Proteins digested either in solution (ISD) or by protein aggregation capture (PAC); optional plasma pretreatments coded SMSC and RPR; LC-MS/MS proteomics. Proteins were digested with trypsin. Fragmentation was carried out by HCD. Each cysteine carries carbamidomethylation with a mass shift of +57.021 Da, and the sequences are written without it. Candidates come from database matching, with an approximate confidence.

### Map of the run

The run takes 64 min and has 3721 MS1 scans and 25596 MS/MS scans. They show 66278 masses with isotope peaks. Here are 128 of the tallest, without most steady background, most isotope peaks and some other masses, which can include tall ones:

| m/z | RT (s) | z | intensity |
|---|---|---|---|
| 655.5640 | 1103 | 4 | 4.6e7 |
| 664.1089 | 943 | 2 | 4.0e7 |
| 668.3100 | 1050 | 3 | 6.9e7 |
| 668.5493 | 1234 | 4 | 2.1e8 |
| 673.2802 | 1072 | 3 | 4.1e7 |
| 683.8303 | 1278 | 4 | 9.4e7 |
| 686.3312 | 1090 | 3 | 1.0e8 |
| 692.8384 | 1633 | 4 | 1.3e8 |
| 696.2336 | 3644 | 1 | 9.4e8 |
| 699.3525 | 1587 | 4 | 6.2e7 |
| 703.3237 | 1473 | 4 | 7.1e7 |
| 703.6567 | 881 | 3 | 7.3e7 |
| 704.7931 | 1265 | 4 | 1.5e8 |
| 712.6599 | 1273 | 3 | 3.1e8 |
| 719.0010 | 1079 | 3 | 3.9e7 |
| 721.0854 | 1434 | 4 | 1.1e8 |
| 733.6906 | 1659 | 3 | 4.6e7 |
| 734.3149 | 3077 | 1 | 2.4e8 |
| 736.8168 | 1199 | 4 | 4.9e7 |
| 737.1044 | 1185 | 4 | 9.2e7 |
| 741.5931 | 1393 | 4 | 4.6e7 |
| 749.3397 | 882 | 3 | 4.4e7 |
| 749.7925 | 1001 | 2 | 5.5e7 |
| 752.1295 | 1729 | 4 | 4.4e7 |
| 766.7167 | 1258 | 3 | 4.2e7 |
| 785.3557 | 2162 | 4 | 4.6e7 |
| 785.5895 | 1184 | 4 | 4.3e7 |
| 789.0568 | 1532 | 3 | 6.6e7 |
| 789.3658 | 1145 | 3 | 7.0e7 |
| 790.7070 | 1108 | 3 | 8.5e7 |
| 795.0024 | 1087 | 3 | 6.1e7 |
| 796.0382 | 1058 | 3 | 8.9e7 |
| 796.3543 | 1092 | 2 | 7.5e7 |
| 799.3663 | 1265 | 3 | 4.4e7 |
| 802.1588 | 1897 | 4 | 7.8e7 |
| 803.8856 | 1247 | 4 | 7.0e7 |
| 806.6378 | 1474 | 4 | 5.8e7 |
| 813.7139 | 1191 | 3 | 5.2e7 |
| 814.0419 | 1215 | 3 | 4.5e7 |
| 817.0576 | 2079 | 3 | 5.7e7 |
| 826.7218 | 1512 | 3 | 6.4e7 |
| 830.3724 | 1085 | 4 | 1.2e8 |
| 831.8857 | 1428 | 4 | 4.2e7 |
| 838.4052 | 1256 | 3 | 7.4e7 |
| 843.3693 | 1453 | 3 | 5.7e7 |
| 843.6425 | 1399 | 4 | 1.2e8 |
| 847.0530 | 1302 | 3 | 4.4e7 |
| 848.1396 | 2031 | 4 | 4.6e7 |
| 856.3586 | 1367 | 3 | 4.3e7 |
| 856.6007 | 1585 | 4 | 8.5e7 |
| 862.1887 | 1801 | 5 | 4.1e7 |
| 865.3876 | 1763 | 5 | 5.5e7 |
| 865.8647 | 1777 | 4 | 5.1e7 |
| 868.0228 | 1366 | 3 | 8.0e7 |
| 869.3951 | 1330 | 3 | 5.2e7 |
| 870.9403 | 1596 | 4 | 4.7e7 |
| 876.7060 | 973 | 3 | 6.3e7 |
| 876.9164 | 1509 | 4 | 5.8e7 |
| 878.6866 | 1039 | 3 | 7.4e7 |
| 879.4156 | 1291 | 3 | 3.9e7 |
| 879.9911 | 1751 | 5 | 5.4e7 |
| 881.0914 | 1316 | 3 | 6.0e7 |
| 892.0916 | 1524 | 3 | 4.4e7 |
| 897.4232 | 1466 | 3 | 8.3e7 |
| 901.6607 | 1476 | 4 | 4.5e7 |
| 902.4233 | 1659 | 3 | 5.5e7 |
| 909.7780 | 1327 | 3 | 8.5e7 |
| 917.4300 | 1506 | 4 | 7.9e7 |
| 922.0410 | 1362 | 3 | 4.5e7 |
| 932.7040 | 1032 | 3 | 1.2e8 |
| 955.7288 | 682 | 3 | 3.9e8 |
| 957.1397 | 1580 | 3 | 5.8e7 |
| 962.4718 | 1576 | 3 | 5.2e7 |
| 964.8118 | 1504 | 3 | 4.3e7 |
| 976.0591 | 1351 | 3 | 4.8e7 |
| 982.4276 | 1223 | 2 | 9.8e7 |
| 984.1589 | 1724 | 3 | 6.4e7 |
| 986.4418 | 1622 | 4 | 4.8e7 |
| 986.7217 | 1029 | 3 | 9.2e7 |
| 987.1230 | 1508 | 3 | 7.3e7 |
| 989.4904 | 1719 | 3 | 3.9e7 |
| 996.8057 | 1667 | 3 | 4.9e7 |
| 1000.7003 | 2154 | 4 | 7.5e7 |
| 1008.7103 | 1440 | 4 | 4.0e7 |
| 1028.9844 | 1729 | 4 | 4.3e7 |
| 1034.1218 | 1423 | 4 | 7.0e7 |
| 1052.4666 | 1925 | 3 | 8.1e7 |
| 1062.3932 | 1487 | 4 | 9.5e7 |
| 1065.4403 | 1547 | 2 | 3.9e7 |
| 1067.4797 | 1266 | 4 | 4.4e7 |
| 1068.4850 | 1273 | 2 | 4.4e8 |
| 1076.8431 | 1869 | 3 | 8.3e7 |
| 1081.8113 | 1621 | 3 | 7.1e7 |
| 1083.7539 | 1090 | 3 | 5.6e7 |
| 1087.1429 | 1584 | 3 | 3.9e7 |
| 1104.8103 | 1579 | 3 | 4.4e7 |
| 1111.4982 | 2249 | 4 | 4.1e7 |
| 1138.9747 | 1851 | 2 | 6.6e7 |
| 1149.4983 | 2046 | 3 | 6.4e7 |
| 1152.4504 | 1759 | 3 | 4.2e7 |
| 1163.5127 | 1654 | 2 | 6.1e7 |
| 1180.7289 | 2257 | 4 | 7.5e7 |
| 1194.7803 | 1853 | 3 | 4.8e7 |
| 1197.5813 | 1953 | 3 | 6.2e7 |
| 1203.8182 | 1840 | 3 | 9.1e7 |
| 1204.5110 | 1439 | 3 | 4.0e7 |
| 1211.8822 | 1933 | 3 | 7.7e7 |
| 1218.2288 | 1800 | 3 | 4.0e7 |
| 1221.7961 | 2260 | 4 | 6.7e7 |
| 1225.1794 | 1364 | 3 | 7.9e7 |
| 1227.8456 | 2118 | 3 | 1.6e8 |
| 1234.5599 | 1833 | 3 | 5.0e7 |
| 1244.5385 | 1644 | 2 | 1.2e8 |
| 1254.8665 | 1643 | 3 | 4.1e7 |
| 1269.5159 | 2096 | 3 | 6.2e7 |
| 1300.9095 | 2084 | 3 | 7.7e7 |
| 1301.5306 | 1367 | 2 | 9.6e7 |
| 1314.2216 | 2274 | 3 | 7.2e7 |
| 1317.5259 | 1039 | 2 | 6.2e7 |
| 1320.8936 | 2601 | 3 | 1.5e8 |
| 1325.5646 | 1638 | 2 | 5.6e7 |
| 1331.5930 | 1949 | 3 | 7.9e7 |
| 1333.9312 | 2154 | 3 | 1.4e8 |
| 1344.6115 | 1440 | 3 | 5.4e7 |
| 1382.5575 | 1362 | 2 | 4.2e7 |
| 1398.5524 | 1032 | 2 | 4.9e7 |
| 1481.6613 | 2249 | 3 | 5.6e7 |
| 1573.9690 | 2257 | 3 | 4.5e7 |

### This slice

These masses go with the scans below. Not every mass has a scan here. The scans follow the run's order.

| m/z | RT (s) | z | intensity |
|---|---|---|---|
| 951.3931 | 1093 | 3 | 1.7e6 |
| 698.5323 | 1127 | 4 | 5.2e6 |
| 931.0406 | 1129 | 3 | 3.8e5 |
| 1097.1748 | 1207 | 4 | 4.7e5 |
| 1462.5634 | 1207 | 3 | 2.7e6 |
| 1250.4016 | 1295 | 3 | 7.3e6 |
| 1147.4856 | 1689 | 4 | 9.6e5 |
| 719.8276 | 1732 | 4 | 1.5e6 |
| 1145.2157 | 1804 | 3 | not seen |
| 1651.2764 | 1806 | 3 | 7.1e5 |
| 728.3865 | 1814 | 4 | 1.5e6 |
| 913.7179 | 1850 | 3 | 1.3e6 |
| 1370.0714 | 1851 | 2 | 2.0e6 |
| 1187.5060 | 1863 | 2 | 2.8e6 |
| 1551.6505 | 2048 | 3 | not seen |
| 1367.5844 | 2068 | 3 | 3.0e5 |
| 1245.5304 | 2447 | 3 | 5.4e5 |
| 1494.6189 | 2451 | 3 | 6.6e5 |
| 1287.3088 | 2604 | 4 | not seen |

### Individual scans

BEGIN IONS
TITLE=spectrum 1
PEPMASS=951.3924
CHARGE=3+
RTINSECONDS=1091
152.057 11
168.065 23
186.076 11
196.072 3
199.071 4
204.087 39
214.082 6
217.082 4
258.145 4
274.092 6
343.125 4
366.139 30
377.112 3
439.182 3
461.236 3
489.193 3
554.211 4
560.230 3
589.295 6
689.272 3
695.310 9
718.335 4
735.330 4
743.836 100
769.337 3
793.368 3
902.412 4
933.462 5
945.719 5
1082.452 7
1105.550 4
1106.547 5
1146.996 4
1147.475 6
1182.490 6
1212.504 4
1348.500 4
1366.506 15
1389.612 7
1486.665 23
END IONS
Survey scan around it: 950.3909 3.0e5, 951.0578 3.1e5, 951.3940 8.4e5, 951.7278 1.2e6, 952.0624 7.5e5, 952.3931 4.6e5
Top candidate: GSSEQAESDNM(+15.99)DVPPEDDSKEGAGEQK
Conf.: 90%
Fragment ions: y4 (461.236), y6 (589.295), y7 (718.335), y9 (933.462), y13 (1389.612), y13²⁺ (695.310), y14 (1486.665), y14²⁺ (743.836), y15²⁺ (793.368), y20²⁺ (1082.452), y22²⁺ (1182.490), b5 (489.193), b6 (560.230), b7 (689.272), b13 (1366.506), y2-NH3 (258.145), y14-NH3²⁺ (735.330), b3-H2O (214.082), b4-H2O (343.125), b13-H2O (1348.500), precursor-NH3³⁺ (945.719), int. SE-H2O (199.071), int. SE (217.082), int. DNM(+15.99) (377.112), int. PPED (439.182), int. PPEDD (554.211)

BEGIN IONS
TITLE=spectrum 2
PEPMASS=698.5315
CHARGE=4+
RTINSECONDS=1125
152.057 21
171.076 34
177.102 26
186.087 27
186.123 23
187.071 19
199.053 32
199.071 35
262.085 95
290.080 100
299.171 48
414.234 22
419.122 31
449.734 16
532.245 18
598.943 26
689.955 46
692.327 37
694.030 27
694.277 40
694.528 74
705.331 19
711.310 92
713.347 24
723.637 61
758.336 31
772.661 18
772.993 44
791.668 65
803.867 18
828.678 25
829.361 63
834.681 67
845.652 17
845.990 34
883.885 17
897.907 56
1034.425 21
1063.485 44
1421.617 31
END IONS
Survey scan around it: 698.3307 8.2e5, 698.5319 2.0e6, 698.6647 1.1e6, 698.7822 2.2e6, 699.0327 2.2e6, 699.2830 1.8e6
Top candidate: CEEGFTGEDCGKPTCPHACHTQGR
Conf.: 90%
Fragment ions: y6 (758.336), y9 (1063.485), y9²⁺ (532.245), y12 (1421.617), y12²⁺ (711.310), y14²⁺ (803.867), y15²⁺ (883.885), y18²⁺ (1034.425), y18³⁺ (689.955), y19³⁺ (723.637), y20³⁺ (772.661), y21³⁺ (791.668), y22³⁺ (834.681), b2 (290.080), b3 (419.122), a2 (262.085), precursor-H2O⁴⁺ (694.030), precursor-NH3⁴⁺ (694.277), int. QG (186.087), int. GK (186.123), int. EG (187.071), precursor-NH3⁴⁺ M+1 (694.528), y20³⁺ M+1 (772.993)

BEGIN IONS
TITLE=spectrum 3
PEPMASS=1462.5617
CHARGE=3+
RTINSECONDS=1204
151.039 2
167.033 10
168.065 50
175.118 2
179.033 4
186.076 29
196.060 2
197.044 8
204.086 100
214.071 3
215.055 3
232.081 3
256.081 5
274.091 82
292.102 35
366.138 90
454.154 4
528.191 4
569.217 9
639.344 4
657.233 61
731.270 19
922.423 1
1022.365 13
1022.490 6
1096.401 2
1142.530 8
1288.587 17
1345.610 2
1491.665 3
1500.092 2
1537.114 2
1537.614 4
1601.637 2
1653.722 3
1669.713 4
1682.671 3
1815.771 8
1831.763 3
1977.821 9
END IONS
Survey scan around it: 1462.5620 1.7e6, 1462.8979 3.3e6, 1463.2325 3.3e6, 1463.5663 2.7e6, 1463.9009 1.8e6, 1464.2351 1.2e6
Top candidate: ANDTSYIR plus an N-glycan near 3446 Da; its composition is open
Conf.: 90%
Fragment ions: y1 (175.118), y5 (639.344), ox HexNAc-2H2O (168.065), ox HexNAc-H2O (186.076), ox HexNAc (204.086), ox NeuAc-H2O (274.091), ox NeuAc (292.102), ox HexHexNAc (366.138), ox Hex2HexNAc (528.191), ox HexHexNAcNeuAc (657.233), Y1 (1142.530), Y1+Fuc (1288.587), Y2 (1345.610), Y2+Fuc (1491.665), Y4 (1669.713), Y5 (1831.763)

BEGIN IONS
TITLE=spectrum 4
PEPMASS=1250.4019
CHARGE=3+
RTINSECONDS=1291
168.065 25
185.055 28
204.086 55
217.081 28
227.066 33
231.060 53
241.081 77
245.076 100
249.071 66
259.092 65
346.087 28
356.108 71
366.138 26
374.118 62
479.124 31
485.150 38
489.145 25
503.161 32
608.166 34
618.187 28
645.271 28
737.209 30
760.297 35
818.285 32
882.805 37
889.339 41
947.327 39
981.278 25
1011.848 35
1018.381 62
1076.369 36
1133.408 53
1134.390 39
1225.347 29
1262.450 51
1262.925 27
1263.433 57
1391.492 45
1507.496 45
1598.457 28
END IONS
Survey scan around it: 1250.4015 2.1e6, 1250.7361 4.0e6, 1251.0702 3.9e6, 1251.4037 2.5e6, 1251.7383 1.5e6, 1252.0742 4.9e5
Top candidate: KEEEEDEEDEEDEEEEEDEEDEDEEEDDDD
Conf.: 99%
Fragment ions: y2 (249.071), y4 (479.124), y5 (608.166), y6 (737.209), y8 (981.278), y10 (1225.347), y13 (1598.457), b5 (645.271), b6 (760.297), b7 (889.339), b8 (1018.381), b9 (1133.408), b10 (1262.450), b11 (1391.492), b13²⁺ (818.285), b14²⁺ (882.805), b15²⁺ (947.327), b16²⁺ (1011.848), b17²⁺ (1076.369), b20²⁺ (1262.925), y2-H2O (231.060), y3-H2O (346.087), int. ED-CO (217.081), int. ED-H2O (227.066), int. EE-H2O (241.081), int. ED (245.076), int. EE (259.092), int. EED-H2O (356.108), int. EED (374.118), int. DEED (489.145), int. EEED (503.161), b20²⁺ M+1 (1263.433)

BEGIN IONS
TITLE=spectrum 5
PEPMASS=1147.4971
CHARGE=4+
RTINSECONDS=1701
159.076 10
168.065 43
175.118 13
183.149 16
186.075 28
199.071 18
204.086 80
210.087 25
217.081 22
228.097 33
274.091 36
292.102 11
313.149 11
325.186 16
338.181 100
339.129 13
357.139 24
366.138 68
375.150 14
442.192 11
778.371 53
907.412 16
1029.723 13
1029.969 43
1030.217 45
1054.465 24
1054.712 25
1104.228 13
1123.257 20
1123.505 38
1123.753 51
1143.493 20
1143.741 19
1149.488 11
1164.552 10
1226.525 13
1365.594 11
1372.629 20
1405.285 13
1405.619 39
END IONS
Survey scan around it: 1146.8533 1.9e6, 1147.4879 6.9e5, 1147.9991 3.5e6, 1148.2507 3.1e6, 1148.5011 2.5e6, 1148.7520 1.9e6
Top candidate: unidentified

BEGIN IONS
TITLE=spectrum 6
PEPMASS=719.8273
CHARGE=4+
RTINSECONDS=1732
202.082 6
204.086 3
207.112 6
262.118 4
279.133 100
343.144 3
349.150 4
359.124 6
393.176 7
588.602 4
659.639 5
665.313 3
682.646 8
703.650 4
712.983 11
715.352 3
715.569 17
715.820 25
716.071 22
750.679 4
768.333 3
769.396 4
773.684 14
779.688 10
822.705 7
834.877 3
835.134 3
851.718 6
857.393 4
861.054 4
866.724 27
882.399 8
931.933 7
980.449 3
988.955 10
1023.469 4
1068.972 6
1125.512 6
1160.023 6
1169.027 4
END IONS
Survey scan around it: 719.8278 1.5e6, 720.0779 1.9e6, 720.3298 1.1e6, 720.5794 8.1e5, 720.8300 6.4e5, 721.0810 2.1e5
Top candidate: SNNTSKPSHSVDAHTAEVNCLSFNPY
Conf.: 90%
Fragment ions: y2 (279.133), y3 (393.176), b2 (202.082), b17²⁺ (882.399), b17³⁺ (588.602), b18²⁺ (931.933), b19²⁺ (988.955), b19³⁺ (659.639), b20²⁺ (1068.972), b20³⁺ (712.983), b21²⁺ (1125.512), b21³⁺ (750.679), b22²⁺ (1169.027), b22³⁺ (779.688), b24³⁺ (866.724), b19-NH3²⁺ (980.449), b22-H2O²⁺ (1160.023), precursor-NH3⁴⁺ (715.569), int. FN (262.118), int. SFN (349.150), precursor-NH3⁴⁺ M+1 (715.820), precursor-NH3⁴⁺ M+2 (716.071)

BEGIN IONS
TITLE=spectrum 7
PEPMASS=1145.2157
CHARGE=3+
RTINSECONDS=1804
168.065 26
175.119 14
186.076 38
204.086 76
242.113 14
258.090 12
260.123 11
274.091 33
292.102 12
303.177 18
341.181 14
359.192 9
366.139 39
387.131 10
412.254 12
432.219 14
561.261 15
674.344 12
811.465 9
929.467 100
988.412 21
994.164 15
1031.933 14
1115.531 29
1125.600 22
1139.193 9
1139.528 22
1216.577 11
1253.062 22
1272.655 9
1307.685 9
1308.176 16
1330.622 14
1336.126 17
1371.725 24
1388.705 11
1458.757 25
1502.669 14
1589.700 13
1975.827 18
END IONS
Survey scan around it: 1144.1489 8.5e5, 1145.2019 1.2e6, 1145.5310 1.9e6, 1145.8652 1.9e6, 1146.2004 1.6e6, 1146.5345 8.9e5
Top candidate: KSATVKPVGAGEFVSPCESGDNTGEPSALEEQR
Conf.: 90%
Fragment ions: y1 (175.119), y2 (303.177), y3 (432.219), y4 (561.261), y5 (674.344), y8 (929.467), y10 (1115.531), y11 (1216.577), y12 (1330.622), y14 (1502.669), y15 (1589.700), y18 (1975.827), y18²⁺ (988.412), y19²⁺ (1031.933), b27-H2O²⁺ (1336.126), precursor-NH3³⁺ (1139.528), int. SAT-H2O (242.113), int. PC (258.090), int. SAT (260.123), int. SATV (359.192), int. PCE (387.131)

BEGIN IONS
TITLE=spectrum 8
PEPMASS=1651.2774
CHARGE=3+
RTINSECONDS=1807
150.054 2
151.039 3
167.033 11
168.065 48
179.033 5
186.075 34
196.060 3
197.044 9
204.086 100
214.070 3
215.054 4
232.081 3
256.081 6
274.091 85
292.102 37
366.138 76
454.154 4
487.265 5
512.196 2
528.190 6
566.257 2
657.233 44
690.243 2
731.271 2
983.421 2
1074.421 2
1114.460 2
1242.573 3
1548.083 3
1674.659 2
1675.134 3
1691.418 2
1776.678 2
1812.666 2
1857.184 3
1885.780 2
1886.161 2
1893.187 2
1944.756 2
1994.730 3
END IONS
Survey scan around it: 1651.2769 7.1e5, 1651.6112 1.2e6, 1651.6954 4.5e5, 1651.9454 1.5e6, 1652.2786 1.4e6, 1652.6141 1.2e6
Top candidate: no peptide assigned

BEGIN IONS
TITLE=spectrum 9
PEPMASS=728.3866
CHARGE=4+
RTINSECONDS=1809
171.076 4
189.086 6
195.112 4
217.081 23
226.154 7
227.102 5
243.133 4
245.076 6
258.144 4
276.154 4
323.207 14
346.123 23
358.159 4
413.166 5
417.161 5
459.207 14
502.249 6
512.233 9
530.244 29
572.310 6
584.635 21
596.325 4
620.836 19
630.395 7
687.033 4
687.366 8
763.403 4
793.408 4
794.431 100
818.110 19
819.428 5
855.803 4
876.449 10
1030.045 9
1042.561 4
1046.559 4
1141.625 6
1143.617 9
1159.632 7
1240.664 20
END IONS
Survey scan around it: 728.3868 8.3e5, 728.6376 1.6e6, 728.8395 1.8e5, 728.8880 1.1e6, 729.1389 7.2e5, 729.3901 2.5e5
Top candidate: TDELAPPKPPLPEGEVPPPRPPPPEEK
Conf.: 99%
Fragment ions: y2 (276.154), y4 (502.249), y7 (793.408), y10 (1143.617), y10²⁺ (572.310), y11 (1240.664), y11²⁺ (620.836), y14²⁺ (763.403), y16²⁺ (876.449), y16³⁺ (584.635), y19²⁺ (1030.045), y19³⁺ (687.033), y22³⁺ (794.431), y23³⁺ (818.110), y24³⁺ (855.803), b2 (217.081), b3 (346.123), b4 (459.207), b5 (530.244), b11 (1159.632), y2-H2O (258.144), b5-H2O (512.233), b11-H2O (1141.625), a2 (189.086), int. PP (195.112), int. PK (226.154), int. PE (227.102), int. EL (243.133), int. DE (245.076), int. PPK (323.207), int. DEL (358.159), int. PEGE (413.166), int. PPKPPL (630.395), y19³⁺ M+1 (687.366)

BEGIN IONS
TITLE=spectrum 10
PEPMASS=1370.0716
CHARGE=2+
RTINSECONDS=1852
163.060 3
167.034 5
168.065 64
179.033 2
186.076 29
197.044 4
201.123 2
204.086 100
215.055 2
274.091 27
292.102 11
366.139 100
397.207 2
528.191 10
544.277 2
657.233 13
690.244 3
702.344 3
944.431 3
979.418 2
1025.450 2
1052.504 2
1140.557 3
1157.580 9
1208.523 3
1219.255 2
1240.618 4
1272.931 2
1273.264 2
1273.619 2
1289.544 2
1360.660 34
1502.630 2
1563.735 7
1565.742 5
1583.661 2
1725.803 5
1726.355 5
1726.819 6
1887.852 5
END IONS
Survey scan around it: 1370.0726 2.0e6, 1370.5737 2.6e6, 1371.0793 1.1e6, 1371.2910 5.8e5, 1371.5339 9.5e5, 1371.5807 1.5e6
Top candidate: DILNGTFSYK plus an N-glycan near 1582 Da; its composition is open
Conf.: 90%
Fragment ions: y3 (397.207), y4 (544.277), y6 (702.344), a2 (201.123), ox HexNAc-2H2O (168.065), ox HexNAc-H2O (186.076), ox HexNAc (204.086), ox HexHexNAc (366.139), ox Hex2HexNAc (528.191), Y4²⁺ (944.431), Y5²⁺ (1025.450), Y0 (1157.580), Y1 (1360.660), Y2 (1563.735), Y3 (1725.803), Y4 (1887.852), Y3 M+1 (1726.819)

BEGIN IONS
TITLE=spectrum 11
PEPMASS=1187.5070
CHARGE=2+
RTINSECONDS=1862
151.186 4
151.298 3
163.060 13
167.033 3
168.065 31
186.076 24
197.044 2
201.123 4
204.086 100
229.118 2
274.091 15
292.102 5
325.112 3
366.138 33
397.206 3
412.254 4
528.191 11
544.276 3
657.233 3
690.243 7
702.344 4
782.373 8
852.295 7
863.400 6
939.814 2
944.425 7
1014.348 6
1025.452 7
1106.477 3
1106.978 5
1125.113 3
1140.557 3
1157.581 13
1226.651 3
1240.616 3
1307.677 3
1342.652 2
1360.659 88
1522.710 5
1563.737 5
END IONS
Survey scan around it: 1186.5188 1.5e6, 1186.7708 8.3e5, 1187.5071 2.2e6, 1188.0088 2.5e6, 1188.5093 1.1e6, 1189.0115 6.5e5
Top candidate: DILNGTFSYK plus an N-glycan near 1216 Da; its composition is open
Conf.: 90%
Fragment ions: y3 (397.206), y4 (544.276), y6 (702.344), b2 (229.118), a2 (201.123), ox HexNAc-2H2O (168.065), ox HexNAc-H2O (186.076), ox HexNAc (204.086), ox HexHexNAc (366.138), ox Hex2HexNAc (528.191), Y2²⁺ (782.373), Y3²⁺ (863.400), Y4²⁺ (944.425), Y5²⁺ (1025.452), Y0 (1157.581), Y1 (1360.659), Y2 (1563.737)

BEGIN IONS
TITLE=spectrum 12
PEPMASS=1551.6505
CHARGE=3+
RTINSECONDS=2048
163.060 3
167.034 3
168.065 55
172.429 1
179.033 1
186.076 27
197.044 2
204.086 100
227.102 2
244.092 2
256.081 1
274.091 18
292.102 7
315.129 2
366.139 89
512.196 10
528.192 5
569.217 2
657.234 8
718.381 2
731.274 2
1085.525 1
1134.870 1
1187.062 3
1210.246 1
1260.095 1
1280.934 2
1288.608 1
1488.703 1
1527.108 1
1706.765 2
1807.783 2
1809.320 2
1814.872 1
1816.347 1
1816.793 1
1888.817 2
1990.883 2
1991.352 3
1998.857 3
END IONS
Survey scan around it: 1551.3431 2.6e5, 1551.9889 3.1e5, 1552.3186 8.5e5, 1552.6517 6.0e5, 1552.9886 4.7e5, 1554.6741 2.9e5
Top candidate: unidentified

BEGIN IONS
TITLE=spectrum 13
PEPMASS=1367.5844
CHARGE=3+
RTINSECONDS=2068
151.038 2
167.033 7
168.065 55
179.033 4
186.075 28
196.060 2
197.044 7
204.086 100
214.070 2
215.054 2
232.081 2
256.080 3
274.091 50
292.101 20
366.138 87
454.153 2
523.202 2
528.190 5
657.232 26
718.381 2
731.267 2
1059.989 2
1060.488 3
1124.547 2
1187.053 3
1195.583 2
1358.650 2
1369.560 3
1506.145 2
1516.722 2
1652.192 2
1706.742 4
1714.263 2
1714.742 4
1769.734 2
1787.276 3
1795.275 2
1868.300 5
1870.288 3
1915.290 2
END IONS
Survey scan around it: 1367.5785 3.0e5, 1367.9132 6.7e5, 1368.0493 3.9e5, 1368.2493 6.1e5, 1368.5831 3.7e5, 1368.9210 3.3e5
Top candidate: no peptide assigned

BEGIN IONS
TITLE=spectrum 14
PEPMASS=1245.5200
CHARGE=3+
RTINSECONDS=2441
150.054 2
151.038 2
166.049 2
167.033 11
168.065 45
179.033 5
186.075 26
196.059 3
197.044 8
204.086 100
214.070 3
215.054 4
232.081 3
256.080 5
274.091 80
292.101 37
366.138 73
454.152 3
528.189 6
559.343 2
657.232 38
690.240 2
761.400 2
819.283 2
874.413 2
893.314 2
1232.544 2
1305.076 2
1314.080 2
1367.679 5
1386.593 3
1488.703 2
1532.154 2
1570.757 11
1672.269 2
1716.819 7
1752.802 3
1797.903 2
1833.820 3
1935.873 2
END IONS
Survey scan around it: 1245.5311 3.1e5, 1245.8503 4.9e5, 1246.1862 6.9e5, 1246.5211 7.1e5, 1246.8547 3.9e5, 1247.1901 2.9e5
Top candidate: no reliable match

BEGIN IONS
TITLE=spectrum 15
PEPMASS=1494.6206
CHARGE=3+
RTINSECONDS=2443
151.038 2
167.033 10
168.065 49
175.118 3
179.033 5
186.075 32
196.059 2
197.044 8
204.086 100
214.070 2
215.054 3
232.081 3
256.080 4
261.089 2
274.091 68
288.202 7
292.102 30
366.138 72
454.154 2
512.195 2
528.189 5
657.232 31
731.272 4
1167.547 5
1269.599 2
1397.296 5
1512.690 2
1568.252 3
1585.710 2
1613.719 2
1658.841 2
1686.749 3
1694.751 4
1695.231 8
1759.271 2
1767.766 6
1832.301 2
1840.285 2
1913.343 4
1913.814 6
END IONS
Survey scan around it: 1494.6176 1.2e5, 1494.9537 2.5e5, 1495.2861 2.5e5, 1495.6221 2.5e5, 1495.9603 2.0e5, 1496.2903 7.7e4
Top candidate: unassigned

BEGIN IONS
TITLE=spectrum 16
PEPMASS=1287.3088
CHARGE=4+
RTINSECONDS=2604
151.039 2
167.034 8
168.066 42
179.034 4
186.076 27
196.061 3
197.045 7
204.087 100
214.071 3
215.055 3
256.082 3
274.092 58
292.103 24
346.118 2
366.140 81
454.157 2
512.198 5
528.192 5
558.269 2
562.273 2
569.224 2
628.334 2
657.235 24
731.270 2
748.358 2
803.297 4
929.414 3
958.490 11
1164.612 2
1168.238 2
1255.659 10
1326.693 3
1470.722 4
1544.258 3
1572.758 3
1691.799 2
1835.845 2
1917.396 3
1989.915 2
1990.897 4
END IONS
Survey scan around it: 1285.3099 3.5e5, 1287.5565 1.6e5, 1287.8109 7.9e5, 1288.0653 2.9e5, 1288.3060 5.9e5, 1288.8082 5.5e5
Top candidate: no confident match

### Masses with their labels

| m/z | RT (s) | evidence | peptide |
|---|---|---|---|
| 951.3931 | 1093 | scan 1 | GSSEQAESDNM(+15.99)DVPPEDDSKEGAGEQK |
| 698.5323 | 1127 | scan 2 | CEEGFTGEDCGKPTCPHACHTQGR |
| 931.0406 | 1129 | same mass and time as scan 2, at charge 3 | CEEGFTGEDCGKPTCPHACHTQGR |
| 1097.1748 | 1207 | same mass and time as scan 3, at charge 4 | ANDTSYIR with an N-glycan of about 3446 Da, composition not settled |
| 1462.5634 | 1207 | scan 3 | ANDTSYIR plus an N-glycan near 3446 Da; its composition is open |
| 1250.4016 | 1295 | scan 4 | KEEEEDEEDEEDEEEEEDEEDEDEEEDDDD |
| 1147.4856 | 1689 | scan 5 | unassigned |
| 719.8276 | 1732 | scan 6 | SNNTSKPSHSVDAHTAEVNCLSFNPY |
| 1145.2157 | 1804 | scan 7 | KSATVKPVGAGEFVSPCESGDNTGEPSALEEQR |
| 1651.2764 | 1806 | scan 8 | unassigned |
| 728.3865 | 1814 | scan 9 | TDELAPPKPPLPEGEVPPPRPPPPEEK |
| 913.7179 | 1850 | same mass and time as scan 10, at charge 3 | DILNGTFSYK, glycosylated (about 1582 Da of glycan, composition uncertain) |
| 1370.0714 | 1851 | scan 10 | DILNGTFSYK with an N-glycan of about 1582 Da, composition not settled |
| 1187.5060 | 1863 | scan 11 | DILNGTFSYK plus an N-glycan near 1216 Da; its composition is open |
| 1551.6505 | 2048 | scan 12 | unassigned |
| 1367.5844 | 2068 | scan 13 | unassigned |
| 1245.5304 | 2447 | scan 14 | unassigned |
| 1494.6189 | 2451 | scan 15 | unassigned |
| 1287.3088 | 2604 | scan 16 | unassigned |